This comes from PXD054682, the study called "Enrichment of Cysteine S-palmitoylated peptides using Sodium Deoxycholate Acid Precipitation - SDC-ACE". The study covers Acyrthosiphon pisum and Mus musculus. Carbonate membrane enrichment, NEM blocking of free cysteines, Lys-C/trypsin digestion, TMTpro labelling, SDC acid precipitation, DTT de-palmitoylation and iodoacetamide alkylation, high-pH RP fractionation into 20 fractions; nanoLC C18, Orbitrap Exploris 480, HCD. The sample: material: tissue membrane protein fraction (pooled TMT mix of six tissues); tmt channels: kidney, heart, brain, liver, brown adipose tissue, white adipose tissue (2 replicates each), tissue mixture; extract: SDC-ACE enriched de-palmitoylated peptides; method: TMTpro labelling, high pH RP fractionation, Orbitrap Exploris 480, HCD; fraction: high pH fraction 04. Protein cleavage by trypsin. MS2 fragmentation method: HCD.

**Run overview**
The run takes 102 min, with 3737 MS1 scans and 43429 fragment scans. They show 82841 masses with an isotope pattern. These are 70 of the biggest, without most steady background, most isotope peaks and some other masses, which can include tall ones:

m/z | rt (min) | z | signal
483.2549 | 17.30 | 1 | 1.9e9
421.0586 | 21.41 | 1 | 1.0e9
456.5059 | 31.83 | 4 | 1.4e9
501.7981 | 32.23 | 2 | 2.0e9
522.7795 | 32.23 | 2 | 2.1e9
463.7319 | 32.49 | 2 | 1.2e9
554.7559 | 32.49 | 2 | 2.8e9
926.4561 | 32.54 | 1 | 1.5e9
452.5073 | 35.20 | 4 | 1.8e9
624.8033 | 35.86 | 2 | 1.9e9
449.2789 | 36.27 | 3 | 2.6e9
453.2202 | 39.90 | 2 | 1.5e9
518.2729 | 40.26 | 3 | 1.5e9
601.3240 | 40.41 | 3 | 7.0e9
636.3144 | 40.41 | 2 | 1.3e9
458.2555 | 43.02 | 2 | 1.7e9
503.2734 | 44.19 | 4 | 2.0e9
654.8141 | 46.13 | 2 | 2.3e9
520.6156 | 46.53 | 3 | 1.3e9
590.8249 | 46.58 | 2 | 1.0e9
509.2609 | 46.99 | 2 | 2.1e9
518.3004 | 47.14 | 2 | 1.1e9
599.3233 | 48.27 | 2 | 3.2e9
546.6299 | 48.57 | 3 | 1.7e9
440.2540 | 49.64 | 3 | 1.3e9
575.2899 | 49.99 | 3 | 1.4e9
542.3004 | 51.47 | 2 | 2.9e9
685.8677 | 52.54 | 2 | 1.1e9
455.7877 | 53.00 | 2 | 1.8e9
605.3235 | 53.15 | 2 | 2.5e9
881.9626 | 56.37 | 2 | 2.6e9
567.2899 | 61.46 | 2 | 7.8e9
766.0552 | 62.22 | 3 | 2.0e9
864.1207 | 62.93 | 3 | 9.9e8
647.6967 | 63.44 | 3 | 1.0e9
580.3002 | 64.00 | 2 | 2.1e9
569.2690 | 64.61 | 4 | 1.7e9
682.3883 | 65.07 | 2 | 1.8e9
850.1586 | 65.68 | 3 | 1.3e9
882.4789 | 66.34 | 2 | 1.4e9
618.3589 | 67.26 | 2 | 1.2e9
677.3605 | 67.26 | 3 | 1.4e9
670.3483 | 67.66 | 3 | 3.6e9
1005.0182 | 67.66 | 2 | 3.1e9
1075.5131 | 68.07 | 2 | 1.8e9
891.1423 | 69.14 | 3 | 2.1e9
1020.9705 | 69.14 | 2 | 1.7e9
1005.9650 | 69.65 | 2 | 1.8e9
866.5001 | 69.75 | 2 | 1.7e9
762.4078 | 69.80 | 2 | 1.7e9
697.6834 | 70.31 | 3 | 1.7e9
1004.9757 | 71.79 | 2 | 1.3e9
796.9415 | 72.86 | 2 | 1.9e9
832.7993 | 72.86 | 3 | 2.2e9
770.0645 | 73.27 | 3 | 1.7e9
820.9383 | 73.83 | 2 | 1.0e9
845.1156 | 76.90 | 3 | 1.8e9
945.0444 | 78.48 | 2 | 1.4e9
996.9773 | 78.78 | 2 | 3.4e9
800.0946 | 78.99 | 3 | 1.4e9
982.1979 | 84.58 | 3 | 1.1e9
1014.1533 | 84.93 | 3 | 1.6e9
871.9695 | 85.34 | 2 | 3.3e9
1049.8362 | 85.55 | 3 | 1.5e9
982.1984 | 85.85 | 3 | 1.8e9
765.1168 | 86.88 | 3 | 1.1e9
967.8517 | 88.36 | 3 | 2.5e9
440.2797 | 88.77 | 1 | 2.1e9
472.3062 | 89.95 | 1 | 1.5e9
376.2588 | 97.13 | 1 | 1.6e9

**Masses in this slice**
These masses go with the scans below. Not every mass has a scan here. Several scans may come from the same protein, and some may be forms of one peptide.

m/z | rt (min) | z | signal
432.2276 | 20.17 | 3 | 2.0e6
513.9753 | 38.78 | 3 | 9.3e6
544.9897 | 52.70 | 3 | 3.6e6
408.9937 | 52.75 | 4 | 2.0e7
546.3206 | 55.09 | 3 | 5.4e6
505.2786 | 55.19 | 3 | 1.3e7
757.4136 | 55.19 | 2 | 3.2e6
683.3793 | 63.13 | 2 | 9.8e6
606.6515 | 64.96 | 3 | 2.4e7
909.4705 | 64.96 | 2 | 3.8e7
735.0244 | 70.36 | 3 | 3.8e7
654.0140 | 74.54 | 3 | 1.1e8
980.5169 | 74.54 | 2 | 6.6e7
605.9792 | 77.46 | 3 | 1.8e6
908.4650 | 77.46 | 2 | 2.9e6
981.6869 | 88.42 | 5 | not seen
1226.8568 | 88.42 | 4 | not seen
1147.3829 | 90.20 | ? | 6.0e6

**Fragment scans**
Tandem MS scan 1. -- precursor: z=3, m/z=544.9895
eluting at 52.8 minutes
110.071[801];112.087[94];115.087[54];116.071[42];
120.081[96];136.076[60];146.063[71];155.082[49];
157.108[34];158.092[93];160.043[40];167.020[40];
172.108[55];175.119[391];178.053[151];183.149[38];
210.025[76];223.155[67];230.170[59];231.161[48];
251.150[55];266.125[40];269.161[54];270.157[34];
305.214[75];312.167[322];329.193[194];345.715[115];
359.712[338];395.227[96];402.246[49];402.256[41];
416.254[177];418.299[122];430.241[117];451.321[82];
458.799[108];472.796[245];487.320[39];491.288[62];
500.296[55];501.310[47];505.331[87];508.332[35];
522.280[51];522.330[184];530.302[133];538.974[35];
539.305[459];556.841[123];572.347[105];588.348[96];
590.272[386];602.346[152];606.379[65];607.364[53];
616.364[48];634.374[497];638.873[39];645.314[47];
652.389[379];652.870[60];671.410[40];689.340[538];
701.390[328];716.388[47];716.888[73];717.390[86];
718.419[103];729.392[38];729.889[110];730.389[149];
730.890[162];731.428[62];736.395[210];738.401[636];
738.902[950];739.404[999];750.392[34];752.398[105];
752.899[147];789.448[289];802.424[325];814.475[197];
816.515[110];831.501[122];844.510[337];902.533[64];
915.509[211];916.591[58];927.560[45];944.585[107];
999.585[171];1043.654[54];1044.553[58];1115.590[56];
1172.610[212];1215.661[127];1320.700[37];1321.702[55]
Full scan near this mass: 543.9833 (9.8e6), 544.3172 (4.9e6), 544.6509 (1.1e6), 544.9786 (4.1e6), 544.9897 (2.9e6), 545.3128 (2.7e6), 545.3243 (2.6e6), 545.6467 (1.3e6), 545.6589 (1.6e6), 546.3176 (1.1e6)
Peak identities:
ion	m/z
H immonium	110.071
b3	634.374
y4	539.305
y1	175.119
y5	652.389
b5	844.510
y6	789.448
y8	999.585
y10	1215.661
b1	418.299
a5	816.515
y6++	395.227
R-NH3 immonium	112.087
y1-NH3	158.092
b2	505.331
whole tag	305.214
a3	606.379
y7	902.533
b6++	491.288
b4	731.428
y8++	500.296
y4-NH3	522.280
y3	402.246
b8++	616.364
b2-H2O	487.320
y1-H2O	157.108
y4++	270.157
Best candidate: [+304.2071]-ISEPLHIHQVR (prob. 99%)
Source protein: Acyl-coenzyme A thioesterase 9, mitochondrial (Acot9, Q9R0X4)
Probable second peptide in the scan: [+304.2071]-RGAEIIVC[+57.0215]TPGR, charge 3, m/z 544.98; its peaks: y3 329.193, y4 430.241, y5 590.272, y6 689.340, b4 718.419, y7 802.424, b5 831.501, y8 915.509, b6 944.585, b7 1043.654, y9 1044.553, y10 1115.590, y11 1172.610

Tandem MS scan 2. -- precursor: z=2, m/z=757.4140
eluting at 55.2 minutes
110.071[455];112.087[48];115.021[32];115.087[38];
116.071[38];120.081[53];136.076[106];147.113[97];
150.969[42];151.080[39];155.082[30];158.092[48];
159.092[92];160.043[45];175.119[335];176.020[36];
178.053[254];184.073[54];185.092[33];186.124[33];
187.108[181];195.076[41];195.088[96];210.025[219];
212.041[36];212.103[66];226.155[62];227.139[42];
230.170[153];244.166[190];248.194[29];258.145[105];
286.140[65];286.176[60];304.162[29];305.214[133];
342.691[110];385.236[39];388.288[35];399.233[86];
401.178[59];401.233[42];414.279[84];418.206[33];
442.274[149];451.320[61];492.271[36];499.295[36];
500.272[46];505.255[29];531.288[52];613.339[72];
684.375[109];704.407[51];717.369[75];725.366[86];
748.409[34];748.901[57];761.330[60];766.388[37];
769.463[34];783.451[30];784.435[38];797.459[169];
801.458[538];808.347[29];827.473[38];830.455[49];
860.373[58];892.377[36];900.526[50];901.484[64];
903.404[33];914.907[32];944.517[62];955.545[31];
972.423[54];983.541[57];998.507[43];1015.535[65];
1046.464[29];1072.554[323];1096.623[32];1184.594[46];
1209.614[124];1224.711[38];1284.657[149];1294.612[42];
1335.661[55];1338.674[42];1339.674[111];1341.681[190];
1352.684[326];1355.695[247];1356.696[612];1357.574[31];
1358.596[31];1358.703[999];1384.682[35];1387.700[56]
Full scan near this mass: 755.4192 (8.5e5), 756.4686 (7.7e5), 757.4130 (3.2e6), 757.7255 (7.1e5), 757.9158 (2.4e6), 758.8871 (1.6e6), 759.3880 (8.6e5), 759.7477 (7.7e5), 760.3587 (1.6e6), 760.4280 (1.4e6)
Peak identities:
ion	m/z
H immonium	110.071
y1	175.119
y9	1072.554
b5	797.459
b1	442.274
whole tag	305.214
b4	684.375
W immonium	159.092
b5++	399.233
a1	414.279
y5	717.369
b3	613.339
y8	1015.535
y7	901.484
y3-NH3	401.178
b6	983.541
parent-NH3++	748.901
y4	531.288
y6	830.455
R-NH3 immonium	112.087
y1-NH3	158.092
y8-NH3	998.507
b6++	492.271
b2	499.295
parent-H2O++	748.409
a5	769.463
y3	418.206
b7	1096.623
a6	955.545
y2	304.162
Best candidate: [+304.2071]-HGNALWLNER (prob. 99%)
Source protein: Propionyl-CoA carboxylase alpha chain, mitochondrial (Pcca, Q91ZA3)

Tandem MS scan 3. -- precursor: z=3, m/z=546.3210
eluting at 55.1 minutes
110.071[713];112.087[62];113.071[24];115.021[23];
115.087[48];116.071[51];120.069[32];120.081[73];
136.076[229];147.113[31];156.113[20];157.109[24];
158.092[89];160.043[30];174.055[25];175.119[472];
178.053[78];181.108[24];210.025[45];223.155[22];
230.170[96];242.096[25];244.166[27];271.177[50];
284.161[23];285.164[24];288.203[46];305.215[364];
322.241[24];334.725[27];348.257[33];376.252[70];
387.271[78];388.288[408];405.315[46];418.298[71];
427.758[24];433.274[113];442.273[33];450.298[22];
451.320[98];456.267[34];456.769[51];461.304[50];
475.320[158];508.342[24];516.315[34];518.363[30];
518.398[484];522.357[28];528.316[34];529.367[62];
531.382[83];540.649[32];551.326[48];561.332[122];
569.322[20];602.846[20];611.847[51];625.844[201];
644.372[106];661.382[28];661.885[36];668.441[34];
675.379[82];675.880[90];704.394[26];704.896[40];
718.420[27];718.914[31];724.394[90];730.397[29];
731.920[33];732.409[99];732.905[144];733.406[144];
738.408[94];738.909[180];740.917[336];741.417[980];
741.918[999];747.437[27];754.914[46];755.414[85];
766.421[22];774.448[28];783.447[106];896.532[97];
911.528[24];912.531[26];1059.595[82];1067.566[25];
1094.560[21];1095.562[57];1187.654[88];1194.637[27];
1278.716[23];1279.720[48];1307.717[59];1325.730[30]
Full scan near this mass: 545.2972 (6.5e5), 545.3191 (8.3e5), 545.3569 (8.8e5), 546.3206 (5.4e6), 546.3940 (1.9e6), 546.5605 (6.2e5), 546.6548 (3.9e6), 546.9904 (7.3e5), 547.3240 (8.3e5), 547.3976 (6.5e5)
Peak identities:
ion	m/z
y1	175.119
whole tag	305.215
Y immonium	136.076
b7++	625.844
b2	561.332
b1	433.274
y5	644.372
y6-NH3	783.447
y7-NH3	896.532
b8++ M+1	675.880
b3	724.394
y1-NH3	158.092
y9-NH3	1187.654
b8++	675.379
y8-NH3	1059.595
y3	387.271
R-NH3 immonium	112.087
y2-NH3	271.177
y2	288.203
y4	516.315
b9++	731.920
parent-NH3+++	540.649
y1-H2O	157.109
y9++	602.846
Best candidate: [+304.2071]-QQYLRQEVLR (prob. 99%)
Source protein: Synaptosomal-associated protein 29 (Snap29, Q9ERB0)

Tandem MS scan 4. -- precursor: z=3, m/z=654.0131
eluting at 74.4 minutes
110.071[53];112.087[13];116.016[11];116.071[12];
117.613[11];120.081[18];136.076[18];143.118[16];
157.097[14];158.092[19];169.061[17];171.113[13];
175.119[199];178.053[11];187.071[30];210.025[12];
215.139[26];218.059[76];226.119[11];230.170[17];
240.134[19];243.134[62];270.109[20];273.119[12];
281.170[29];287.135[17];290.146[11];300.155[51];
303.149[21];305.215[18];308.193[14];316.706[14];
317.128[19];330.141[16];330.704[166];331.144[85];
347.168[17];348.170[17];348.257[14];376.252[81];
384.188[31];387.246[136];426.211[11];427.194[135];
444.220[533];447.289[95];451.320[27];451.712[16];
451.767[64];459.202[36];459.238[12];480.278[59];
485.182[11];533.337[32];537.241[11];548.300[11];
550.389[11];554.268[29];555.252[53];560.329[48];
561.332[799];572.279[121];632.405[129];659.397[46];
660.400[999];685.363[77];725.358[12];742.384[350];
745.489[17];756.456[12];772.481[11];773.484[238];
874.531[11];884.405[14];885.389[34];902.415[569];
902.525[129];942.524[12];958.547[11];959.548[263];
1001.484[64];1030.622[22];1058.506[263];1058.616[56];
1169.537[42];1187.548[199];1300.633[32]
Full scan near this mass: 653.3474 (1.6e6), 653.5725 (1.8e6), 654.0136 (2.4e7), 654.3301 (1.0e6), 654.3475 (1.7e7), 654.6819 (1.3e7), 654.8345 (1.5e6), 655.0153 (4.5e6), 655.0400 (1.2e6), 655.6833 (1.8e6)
Peak identities:
ion	m/z
b4	660.400
b3	561.332
y8	902.415
y4	444.220
y7	742.384
y10	1058.506
b7	959.548
b5	773.484
y11	1187.548
y1	175.119
y4-NH3	427.194
a4	632.405
b6	902.525
y5	572.279
b2	447.289
internal C[+57.0215]GL	331.144
b1	376.252
y6	685.363
internal C[+57.0215]G	218.059
y9	1001.484
internal LE	243.134
b8	1058.616
y5-NH3	555.252
internal LEG	300.155
y11-H2O	1169.537
internal C[+57.0215]GLQ	459.202
y8-NH3	885.389
a3	533.337
y12	1300.633
internal EG	187.071
y5-H2O	554.268
internal LE-CO	215.139
a8	1030.622
internal PGD	270.109
internal GVC[+57.0215]	317.128
y1-NH3	158.092
whole tag	305.215
internal EG-H2O	169.061
y3	347.168
a5	745.489
internal GL-CO	143.118
y8++	451.712
y3-NH3	330.141
a1	348.257
y8-H2O	884.405
internal GV	157.097
internal GL	171.113
R-NH3 immonium	112.087
y2-NH3	273.119
y7-NH3	725.358
b7-NH3	942.524
b5-NH3	756.456
internal QP	226.119
y4-H2O	426.211
y2	290.146
a6	874.531
Best candidate: [+304.2071]-AANVLEGVC[+57.0215]GLQPGDR (prob. 99%)
Source protein: Acyl-coenzyme A synthetase ACSM5, mitochondrial (Acsm5, Q8BGA8)

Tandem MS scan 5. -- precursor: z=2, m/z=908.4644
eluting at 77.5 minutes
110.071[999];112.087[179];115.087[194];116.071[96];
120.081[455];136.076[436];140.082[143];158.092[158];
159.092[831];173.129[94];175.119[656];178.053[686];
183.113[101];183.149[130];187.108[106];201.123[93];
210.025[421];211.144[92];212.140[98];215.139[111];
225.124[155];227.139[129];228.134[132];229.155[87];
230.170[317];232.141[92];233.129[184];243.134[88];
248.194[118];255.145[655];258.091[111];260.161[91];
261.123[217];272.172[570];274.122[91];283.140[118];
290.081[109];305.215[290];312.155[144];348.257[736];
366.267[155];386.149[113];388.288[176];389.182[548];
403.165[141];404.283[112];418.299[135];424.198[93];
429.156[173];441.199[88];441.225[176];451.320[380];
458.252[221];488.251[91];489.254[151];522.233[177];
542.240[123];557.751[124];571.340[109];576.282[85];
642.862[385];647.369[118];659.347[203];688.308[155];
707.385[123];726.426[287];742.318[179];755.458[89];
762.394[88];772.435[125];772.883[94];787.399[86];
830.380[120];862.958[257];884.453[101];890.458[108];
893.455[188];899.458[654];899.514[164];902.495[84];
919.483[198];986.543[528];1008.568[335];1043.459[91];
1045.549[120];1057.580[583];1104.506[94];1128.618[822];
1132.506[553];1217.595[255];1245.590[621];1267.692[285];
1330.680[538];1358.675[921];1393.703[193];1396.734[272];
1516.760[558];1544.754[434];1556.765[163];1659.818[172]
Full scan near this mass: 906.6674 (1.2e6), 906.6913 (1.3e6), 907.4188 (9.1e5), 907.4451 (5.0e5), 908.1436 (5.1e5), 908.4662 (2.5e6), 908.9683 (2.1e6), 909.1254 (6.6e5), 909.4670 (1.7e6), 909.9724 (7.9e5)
Peak identities:
ion	m/z
b13	1358.675
W immonium	159.092
y11	1128.618
y1	175.119
y2-NH3	255.145
parent-H2O++	899.458
b12	1245.590
y10	1057.580
y2	272.172
a14	1516.760
b11	1132.506
a13	1330.680
y9	986.543
b14	1544.754
y12++	642.862
y12-NH3	1267.692
y13-NH3	1396.734
a12	1217.595
y3	458.252
R-NH3 immonium	112.087
b6-NH3	742.318
b10-H2O++	522.233
y3-NH3	441.225
y8	899.514
y14-NH3	1556.765
y1-NH3	158.092
b2-H2O	225.124
b5	688.308
b3	403.165
b11-H2O++	557.751
y13++	707.385
b7	830.380
a2	215.139
y4	571.340
internal C[+57.0215]E	290.081
b14++	772.883
a11	1104.506
b10-H2O	1043.459
internal LC[+57.0215]	274.122
y6	755.458
b2	243.134
y14++	787.399
Best candidate: [+42.0106]-SLC[+57.0215]ERAASGSALLWPR (prob. 99%)
Source protein: Isoamyl acetate-hydrolyzing esterase 1 homolog (Iah1, Q9DB29)

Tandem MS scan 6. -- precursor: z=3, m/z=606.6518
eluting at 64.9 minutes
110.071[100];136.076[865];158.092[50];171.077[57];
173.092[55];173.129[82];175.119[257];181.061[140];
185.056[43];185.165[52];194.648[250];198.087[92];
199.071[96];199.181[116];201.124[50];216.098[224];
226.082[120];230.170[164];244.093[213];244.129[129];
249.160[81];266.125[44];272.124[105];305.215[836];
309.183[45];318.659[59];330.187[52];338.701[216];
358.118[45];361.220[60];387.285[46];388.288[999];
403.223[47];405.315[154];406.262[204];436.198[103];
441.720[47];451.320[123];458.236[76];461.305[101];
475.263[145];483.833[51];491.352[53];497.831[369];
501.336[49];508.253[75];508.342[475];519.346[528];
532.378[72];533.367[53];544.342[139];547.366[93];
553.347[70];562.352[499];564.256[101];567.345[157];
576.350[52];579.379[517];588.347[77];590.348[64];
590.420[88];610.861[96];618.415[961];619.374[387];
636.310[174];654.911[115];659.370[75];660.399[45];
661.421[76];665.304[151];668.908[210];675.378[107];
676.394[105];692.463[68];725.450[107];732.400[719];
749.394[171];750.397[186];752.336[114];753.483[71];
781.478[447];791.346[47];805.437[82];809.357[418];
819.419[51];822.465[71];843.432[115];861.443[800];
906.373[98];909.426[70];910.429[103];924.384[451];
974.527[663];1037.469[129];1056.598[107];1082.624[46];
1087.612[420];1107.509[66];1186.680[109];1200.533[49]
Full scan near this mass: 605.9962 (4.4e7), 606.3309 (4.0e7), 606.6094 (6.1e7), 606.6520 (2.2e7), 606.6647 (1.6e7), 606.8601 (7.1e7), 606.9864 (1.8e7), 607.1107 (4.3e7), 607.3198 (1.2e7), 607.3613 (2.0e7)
Peak identities:
ion	m/z
b3	618.415
Y immonium	136.076
whole tag	305.215
b2	519.346
y8	924.384
b4	781.478
y7	809.357
y1	175.119
b1	406.262
y5	665.304
y9	1037.469
y6	752.336
y3	436.198
y4	564.256
y8-H2O	906.373
a3	590.420
a4	753.483
a2	491.352
y1-NH3	158.092
b2-H2O	501.336
y10	1200.533
y7-H2O	791.346
Best candidate: [+304.2071]-TIVYLDGSTQTC[+57.0215]R (prob. 99%)
Source protein: 5'-nucleotidase (Nt5e, Q61503)

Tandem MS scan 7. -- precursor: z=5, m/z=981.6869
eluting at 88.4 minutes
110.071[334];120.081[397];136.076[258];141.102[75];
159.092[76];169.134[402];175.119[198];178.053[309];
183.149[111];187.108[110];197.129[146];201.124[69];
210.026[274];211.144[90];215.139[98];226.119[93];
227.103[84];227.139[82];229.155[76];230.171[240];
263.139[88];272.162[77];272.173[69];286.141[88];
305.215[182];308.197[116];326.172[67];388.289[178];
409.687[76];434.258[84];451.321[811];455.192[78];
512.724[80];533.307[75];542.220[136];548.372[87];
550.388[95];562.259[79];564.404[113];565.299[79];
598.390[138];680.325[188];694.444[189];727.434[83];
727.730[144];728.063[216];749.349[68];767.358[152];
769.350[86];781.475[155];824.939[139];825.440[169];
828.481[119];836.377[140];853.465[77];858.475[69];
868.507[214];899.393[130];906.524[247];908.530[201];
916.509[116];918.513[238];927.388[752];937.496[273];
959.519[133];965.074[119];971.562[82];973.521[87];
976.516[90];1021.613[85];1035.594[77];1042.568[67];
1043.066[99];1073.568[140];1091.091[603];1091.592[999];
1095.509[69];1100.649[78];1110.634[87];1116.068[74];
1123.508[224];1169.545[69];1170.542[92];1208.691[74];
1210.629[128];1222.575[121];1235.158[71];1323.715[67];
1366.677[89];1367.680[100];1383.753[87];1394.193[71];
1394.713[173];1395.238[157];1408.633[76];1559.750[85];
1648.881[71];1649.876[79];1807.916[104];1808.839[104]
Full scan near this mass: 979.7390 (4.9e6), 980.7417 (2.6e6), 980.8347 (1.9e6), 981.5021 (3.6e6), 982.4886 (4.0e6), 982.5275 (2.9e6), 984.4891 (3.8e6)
Peak identities:
ion	m/z
y16++ M+1	1091.592
y1	451.321
b5	927.388
y16++	1091.091
F immonium	120.081
H immonium	110.071
y13++	937.496
b7	1123.508
y16+++ M+1	728.063
b3	680.325
whole tag	305.215
y11++ M+1	825.440
b4	767.358
y16+++	727.730
y6	1073.568
y11++	824.939
y2	598.390
internal PSQND	542.220
y5	959.519
a5	899.393
y7	1210.629
b8	1222.575
y4	828.481
internal PPL	308.197
y15++ M+1	1043.066
internal VGE	286.141
b1	434.258
y3	727.434
y11 M+1	1649.876
b2	565.299
b10	1408.633
internal PPLPQ	533.307
y11	1648.881
a7	1095.509
b4-H2O	749.349
y15++	1042.568
internal PEV	326.172
y8	1323.715
Best candidate: [+304.2071]-EMDSC[+57.0215]PVVGEFPSQNDINLSEAPPLPQPEVIHNMTEFK[+304.2071] (prob. 99%)
Source protein: Insulin-degrading enzyme (Ide, Q9JHR7)

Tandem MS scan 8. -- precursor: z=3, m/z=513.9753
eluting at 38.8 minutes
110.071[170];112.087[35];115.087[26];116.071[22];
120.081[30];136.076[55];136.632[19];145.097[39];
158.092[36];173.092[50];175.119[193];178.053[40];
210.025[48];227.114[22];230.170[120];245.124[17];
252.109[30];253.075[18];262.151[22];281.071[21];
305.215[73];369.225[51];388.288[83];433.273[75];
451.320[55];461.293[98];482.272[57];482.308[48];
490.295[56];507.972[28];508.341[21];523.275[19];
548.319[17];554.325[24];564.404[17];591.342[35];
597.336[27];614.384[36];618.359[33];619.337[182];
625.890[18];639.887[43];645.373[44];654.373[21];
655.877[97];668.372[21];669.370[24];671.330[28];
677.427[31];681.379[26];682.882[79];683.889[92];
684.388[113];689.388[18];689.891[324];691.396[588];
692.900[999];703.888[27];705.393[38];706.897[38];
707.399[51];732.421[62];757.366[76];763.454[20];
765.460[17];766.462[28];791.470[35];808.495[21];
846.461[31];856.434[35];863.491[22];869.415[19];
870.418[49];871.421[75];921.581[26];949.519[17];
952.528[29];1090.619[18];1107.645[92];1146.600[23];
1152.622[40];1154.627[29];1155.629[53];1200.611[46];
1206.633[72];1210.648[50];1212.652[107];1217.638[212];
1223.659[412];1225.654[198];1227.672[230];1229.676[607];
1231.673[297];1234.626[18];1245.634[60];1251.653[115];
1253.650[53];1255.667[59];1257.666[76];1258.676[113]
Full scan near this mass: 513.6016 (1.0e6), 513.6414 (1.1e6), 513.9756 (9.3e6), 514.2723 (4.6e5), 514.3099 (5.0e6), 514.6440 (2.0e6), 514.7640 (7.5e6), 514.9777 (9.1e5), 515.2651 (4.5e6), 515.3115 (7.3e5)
Peak identities:
ion	m/z
y1	175.119
b3	619.337
y5++	461.293
y7	1107.645
b1	433.273
whole tag	305.215
b4	732.421
b2	490.295
b6++	639.887
y1-NH3	158.092
R-NH3 immonium	112.087
y4-NH3	791.470
a3	591.342
b5	846.461
y3-NH3	677.427
parent-H2O+++	507.972
y5	921.581
y7++	554.325
y2	262.151
y4	808.495
y7-NH3	1090.619
y2-NH3	245.124
Best candidate: [+304.2071]-QGELNK[+304.2071]SR (prob. 90%)
Source protein: Acyl-coenzyme A thioesterase 9, mitochondrial (Acot9, Q9R0X4) (or a close relative)

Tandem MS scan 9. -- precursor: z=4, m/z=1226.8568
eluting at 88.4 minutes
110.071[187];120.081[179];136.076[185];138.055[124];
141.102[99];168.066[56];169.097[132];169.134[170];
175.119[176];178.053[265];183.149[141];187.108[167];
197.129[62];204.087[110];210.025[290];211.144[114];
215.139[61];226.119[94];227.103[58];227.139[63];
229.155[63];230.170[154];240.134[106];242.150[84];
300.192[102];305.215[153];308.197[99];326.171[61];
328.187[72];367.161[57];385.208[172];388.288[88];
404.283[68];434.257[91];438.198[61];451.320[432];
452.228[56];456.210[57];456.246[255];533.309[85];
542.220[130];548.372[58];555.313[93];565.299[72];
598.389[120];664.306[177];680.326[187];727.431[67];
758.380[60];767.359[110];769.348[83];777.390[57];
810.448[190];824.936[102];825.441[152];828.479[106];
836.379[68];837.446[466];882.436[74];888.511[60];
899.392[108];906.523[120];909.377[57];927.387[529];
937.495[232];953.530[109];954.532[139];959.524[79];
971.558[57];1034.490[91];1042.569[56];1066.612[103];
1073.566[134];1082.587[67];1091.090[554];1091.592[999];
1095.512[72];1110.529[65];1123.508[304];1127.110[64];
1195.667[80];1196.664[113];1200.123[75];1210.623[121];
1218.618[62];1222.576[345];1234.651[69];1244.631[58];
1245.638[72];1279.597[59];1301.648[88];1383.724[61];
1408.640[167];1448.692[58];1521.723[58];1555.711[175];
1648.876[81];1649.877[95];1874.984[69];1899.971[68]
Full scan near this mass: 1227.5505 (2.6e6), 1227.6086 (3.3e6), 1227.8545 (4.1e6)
Same neutral mass as scan 7, in a different charge state and at about the same time. Shared peaks include that scan's y5, y6, y7, y11, y11++, y13++, y15++ and y16++.
Peak identities:
ion	m/z
y16++ M+1	1091.592
y16++	1091.090
b5	927.387
y1	451.320
b8	1222.576
b7	1123.508
internal DINL	456.246
y13++	937.495
H immonium	110.071
b3	680.326
F immonium	120.081
b11	1555.711
internal VVGE	385.208
b10	1408.640
whole tag	305.215
y11++ M+1	825.441
y6	1073.566
internal PSQND	542.220
y7	1210.623
y2	598.389
b4	767.359
a5	899.392
y4	828.479
y11++	824.936
internal PPL	308.197
y11 M+1	1649.877
b1	434.257
internal PPLPQ	533.309
y11	1648.876
y5	959.524
a7	1095.512
b2	565.299
y19++	1234.651
y16-NH3++	1082.587
y3	727.431
internal PEV	326.171
b9	1279.597
b5-H2O	909.377
y15++	1042.569
Best candidate: [+304.2071]-EMDSC[+57.0215]PVVGEFPSQNDINLSEAPPLPQPEVIHNMTEFK[+304.2071] (prob. 99%)
Source protein: Insulin-degrading enzyme (Ide, Q9JHR7)

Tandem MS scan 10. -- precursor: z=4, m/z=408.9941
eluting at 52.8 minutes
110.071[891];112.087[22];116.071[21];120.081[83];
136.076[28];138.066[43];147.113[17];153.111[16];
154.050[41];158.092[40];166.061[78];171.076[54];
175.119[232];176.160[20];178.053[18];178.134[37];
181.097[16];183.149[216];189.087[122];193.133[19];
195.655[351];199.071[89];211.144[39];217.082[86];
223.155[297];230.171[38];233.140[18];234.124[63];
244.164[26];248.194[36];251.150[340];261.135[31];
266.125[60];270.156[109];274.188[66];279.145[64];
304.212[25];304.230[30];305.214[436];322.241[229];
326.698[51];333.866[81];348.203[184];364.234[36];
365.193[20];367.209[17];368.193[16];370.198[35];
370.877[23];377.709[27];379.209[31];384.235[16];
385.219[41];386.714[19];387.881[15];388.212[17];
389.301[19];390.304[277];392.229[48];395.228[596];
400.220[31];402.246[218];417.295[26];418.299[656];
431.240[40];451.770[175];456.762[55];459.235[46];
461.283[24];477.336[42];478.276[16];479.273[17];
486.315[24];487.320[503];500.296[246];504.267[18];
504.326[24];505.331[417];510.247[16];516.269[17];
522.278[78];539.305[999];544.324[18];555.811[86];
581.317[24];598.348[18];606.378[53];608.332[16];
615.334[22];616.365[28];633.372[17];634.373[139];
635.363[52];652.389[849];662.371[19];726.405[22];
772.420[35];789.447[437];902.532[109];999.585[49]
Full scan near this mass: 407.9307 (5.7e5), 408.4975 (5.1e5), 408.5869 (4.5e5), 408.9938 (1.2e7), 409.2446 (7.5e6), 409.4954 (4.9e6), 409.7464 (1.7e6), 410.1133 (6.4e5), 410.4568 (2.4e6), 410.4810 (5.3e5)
The same neutral mass as scan 1, at another charge and at about the same time. Shared peaks include that scan's y4, y4++, y5, y6, y6++, y7, y8 and y8++.
Peak identities:
ion	m/z
y4	539.305
H immonium	110.071
y5	652.389
b1	418.299
y6++	395.228
b2-H2O	487.320
y6	789.447
whole tag	305.214
b2	505.331
internal LH	251.150
internal LH-CO	223.155
a1	390.304
y8++	500.296
y1	175.119
y3	402.246
internal PL-CO	183.149
internal PLH	348.203
y7++	451.770
b3	634.373
internal SE-CO	189.087
y7	902.532
y4++	270.156
internal SE-H2O	199.071
internal SE	217.082
y9-H2O++	555.811
y8+++	333.866
y4-NH3	522.278
y2	274.188
internal HQ	266.125
a3	606.378
y5-NH3	635.363
y5++	326.698
y8	999.585
a2	477.336
y3-NH3	385.219
y1-NH3	158.092
internal PL	211.144
internal LHI	364.234
y6-NH3	772.420
internal IHQ	379.209
b8++	616.365
R-NH3 immonium	112.087
internal PLHIHQ	726.405
internal HQV	365.193
y6-NH3++	386.714
internal PLHIH	598.348
internal HIH	388.212
internal HIHQ	516.269
y10++	608.332
internal IHQV	478.276
y3-H2O	384.235
Best candidate: [+304.2071]-ISEPLHIHQVR (prob. 99%)
Source protein: Acyl-coenzyme A thioesterase 9, mitochondrial (Acot9, Q9R0X4)

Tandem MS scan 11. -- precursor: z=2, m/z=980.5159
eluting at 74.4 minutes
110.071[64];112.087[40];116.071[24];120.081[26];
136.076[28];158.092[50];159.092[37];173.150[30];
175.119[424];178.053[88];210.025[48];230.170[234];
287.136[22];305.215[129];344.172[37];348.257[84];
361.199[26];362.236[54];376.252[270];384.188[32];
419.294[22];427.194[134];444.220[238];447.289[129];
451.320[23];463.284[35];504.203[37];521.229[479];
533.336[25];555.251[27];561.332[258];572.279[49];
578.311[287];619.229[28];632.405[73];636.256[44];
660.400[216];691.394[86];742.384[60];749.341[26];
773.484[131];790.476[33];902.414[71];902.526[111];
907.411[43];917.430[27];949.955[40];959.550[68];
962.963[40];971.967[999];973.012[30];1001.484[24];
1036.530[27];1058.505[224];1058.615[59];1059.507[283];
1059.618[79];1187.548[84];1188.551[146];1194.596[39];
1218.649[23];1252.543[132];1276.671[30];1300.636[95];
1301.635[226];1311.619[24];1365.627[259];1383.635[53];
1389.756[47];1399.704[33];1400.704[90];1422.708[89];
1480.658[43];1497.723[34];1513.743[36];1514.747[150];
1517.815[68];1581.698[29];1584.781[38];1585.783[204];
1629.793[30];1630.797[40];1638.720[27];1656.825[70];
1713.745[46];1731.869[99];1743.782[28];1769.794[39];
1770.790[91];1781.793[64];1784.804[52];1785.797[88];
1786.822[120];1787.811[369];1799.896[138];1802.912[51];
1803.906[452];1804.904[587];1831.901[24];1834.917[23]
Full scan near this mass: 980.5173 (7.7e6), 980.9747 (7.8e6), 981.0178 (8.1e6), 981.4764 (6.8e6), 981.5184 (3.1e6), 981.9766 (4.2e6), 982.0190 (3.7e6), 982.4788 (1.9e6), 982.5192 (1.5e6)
The same neutral mass as scan 4, in a different charge state and at about the same time. Recurring here: scan 4's y4, y5, y7, y8, y9, y10, y11 and y12.
Peak identities:
ion	m/z
y1	175.119
y10 M+1	1059.507
b1	376.252
b3	561.332
y4	444.220
y10	1058.505
b4	660.400
y4-NH3	427.194
b5	773.484
whole tag	305.215
b2	447.289
b6	902.526
y12	1300.636
a1	348.257
y11	1187.548
a4	632.405
y8	902.414
b7	959.550
y7	742.384
b8	1058.615
y1-NH3	158.092
y5	572.279
R-NH3 immonium	112.087
y15	1584.781
y14	1513.743
y13	1399.704
y5-NH3	555.251
a3	533.336
y9	1001.484
b9	1218.649
a2	419.294
Best candidate: [+304.2071]-AANVLEGVC[+57.0215]GLQPGDR (prob. 99%)
Source protein: Acyl-coenzyme A synthetase ACSM5, mitochondrial (Acsm5, Q8BGA8)

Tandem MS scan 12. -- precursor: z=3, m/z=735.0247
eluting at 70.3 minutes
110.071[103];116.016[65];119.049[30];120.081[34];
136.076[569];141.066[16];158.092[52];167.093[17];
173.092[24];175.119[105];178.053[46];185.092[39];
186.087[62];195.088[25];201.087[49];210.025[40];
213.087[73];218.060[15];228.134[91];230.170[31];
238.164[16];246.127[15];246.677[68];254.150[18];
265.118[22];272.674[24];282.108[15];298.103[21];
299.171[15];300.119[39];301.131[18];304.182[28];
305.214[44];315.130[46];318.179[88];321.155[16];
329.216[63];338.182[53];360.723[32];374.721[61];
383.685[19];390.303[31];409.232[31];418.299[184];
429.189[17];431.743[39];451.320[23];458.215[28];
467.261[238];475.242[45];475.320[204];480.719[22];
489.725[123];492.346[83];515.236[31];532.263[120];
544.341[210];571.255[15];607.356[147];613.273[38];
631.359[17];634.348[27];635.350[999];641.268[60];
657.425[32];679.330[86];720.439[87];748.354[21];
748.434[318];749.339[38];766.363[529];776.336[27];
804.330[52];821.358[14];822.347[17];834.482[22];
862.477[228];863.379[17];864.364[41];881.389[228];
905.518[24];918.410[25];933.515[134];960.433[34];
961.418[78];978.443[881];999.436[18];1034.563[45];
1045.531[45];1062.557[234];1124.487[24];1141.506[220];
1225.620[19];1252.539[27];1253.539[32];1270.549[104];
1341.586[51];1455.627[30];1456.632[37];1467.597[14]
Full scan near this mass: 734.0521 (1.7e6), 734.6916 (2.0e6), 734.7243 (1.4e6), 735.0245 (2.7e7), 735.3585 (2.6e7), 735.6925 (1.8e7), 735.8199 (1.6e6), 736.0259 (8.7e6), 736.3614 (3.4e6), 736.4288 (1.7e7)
Peak identities:
ion	m/z
b3	635.350
y8	978.443
Y immonium	136.076
y6	766.363
b4	748.434
b7	1062.557
y7	881.389
b5	862.477
y9	1141.506
b2	475.320
b1	418.299
a3	607.356
b6	933.515
y8++	489.725
y4	532.263
y1	175.119
y10	1270.549
H immonium	110.071
internal IN	228.134
a4	720.439
y5	679.330
y8-NH3	961.418
internal PD	213.087
internal NA	186.087
internal PDSFGH	641.268
y2	338.182
y1-NH3	158.092
y11	1341.586
internal AE	201.087
internal NAE	315.130
b7-NH3	1045.531
a7	1034.563
y3	475.242
whole tag	305.214
y7-NH3	864.364
internal PDS	300.119
internal PD-CO	185.092
y6-NH3	749.339
y12 M+1	1456.632
F immonium	120.081
y8-H2O	960.433
y10-H2O M+1	1253.539
a1	390.303
y4-NH3	515.236
y12	1455.627
y3-NH3	458.215
y10-H2O	1252.539
internal GH	195.088
internal AE-CO	173.092
a6	905.518
y9-NH3	1124.487
y8-H2O++	480.719
a5	834.482
y6-H2O	748.354
y6++	383.685
b8	1225.620
internal HY	301.131
internal GH-CO	167.093
internal SFGH	429.189
y7-H2O	863.379
y2-NH3	321.155
internal PDS-H2O	282.108
internal INA	299.171
y9++	571.255
internal GC[+57.0215]	218.060
Best candidate: [+304.2071]-LGC[+57.0215]INAEYPDSFGHYR (prob. 99%)
Source protein: Alpha-1,6-mannosyl-glycoprotein 2-beta-N-acetylglucosaminyltransferase (Mgat2, Q921V5)

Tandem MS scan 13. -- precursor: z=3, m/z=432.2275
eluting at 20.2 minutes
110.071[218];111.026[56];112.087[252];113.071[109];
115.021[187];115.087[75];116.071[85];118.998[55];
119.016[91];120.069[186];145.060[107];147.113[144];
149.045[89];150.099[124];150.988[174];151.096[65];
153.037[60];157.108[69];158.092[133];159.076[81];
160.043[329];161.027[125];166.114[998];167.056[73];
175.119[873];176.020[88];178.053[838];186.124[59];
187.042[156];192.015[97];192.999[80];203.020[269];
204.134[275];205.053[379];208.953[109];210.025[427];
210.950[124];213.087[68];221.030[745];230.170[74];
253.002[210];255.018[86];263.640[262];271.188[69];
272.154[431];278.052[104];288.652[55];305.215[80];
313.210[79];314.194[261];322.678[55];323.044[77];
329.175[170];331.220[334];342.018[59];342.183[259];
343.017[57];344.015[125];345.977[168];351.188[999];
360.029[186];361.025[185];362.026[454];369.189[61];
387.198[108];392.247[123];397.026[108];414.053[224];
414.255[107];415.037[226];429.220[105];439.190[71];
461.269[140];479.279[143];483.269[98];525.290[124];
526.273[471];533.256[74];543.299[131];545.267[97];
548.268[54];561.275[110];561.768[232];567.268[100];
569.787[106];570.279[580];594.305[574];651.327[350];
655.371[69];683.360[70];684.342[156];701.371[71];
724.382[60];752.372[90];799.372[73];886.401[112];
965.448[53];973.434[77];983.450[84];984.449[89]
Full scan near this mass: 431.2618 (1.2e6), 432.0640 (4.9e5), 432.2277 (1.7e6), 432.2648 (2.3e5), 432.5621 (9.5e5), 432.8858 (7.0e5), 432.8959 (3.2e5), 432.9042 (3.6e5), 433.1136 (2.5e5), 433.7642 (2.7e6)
Peak identities:
ion	m/z
y6++	351.188
y2++	166.114
y1	175.119
b3	594.305
y4-NH3	526.273
y4++	272.154
b4	651.327
y2	331.220
y4-NH3++	263.640
y2-NH3	314.194
y6-H2O++	342.183
R-NH3 immonium	112.087
y6-NH3	684.342
b2	479.279
b2-H2O	461.269
y1-NH3	158.092
y4	543.299
y4-H2O	525.290
b1	392.247
y8-NH3	886.401
y3-NH3	429.220
b5	752.372
whole tag	305.215
y2-H2O	313.210
y7-NH3	799.372
y6	701.371
y6-H2O	683.360
y1-H2O	157.108
internal PDR	369.189
a5	724.382
y5++	322.678
Best candidate: [+304.2071]-SSDGTPDRR (prob. 99%)
Source protein: Transient receptor potential cation channel subfamily V member 4 (Trpv4, Q9EPK8)

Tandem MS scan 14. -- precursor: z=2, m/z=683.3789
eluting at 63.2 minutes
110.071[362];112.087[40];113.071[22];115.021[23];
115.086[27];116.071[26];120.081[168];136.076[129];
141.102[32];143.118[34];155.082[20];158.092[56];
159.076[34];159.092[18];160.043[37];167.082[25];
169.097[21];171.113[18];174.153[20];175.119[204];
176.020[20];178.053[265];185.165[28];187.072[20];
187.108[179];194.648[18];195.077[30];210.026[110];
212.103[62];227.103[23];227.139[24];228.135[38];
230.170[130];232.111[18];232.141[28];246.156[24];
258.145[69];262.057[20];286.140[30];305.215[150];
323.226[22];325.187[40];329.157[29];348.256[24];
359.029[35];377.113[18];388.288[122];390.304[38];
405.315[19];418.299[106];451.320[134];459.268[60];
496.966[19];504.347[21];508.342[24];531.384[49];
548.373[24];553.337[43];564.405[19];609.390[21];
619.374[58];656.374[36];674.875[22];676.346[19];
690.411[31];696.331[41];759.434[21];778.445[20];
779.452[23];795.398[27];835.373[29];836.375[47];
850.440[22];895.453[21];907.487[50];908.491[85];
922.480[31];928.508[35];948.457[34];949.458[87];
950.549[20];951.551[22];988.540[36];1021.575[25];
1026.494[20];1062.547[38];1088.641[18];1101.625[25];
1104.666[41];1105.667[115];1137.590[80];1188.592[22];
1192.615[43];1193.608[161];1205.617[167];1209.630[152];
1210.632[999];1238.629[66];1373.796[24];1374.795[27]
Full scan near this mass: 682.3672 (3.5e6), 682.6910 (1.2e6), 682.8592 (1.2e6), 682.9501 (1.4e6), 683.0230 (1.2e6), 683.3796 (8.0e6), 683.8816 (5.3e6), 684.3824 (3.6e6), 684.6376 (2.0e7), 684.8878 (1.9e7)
Peak identities:
ion	m/z
y1	175.119
whole tag	305.215
b1	418.299
y4	459.268
y1-NH3	158.092
b5	907.487
b2	531.384
R-NH3 immonium	112.087
a1	390.304
y8	948.457
y3-NH3	329.157
y7	835.373
y2	232.141
b4	778.445
Best candidate: [+304.2071]-LIC[+57.0215]SELNGR (prob. 90%)
Source protein: Calsyntenin-1 (Clstn1, Q9EPL2)

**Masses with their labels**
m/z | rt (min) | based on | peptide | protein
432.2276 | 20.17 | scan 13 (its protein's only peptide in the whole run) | [+304.2071]-SSDGTPDRR | Trpv4 (rests on one peptide)
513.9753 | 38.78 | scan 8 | [+304.2071]-QGELNK[+304.2071]SR | Acot9 (or a close relative)
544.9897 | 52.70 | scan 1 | [+304.2071]-ISEPLHIHQVR | Acot9
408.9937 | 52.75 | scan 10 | [+304.2071]-ISEPLHIHQVR | Acot9
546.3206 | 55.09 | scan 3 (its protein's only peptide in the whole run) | [+304.2071]-QQYLRQEVLR | Snap29 (rests on one peptide)
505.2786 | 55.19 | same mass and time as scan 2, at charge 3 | [+304.2071]-HGNALWLNER | Pcca
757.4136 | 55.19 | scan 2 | [+304.2071]-HGNALWLNER | Pcca
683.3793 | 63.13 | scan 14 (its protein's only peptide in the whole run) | [+304.2071]-LIC[+57.0215]SELNGR | Clstn1 (rests on one peptide)
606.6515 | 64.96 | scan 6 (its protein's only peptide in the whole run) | [+304.2071]-TIVYLDGSTQTC[+57.0215]R | Nt5e (rests on one peptide)
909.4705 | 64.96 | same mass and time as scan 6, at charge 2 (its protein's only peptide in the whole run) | [+304.2071]-TIVYLDGSTQTC[+57.0215]R | Nt5e (rests on one peptide)
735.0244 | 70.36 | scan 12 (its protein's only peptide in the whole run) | [+304.2071]-LGC[+57.0215]INAEYPDSFGHYR | Mgat2 (rests on one peptide)
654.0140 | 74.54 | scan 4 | [+304.2071]-AANVLEGVC[+57.0215]GLQPGDR | Acsm5
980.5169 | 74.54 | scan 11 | [+304.2071]-AANVLEGVC[+57.0215]GLQPGDR | Acsm5
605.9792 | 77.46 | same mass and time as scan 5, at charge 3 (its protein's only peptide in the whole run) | [+42.0106]-SLC[+57.0215]ERAASGSALLWPR | Iah1 (rests on one peptide)
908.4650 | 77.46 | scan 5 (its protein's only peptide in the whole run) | [+42.0106]-SLC[+57.0215]ERAASGSALLWPR | Iah1 (rests on one peptide)
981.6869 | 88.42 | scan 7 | [+304.2071]-EMDSC[+57.0215]PVVGEFPSQNDINLSEAPPLPQPEVIHNMTEFK[+304.2071] | Ide
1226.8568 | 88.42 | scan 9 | [+304.2071]-EMDSC[+57.0215]PVVGEFPSQNDINLSEAPPLPQPEVIHNMTEFK[+304.2071] | Ide
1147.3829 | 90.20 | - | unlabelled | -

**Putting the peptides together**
- Scans 1, 8 and 10: 2 peptides of Acyl-coenzyme A thioesterase 9, mitochondrial (Acot9, Q9R0X4). These scans cover residues 30-40 and 232-239 of its 439 residues. 1 of the peptides could also come from a close relative.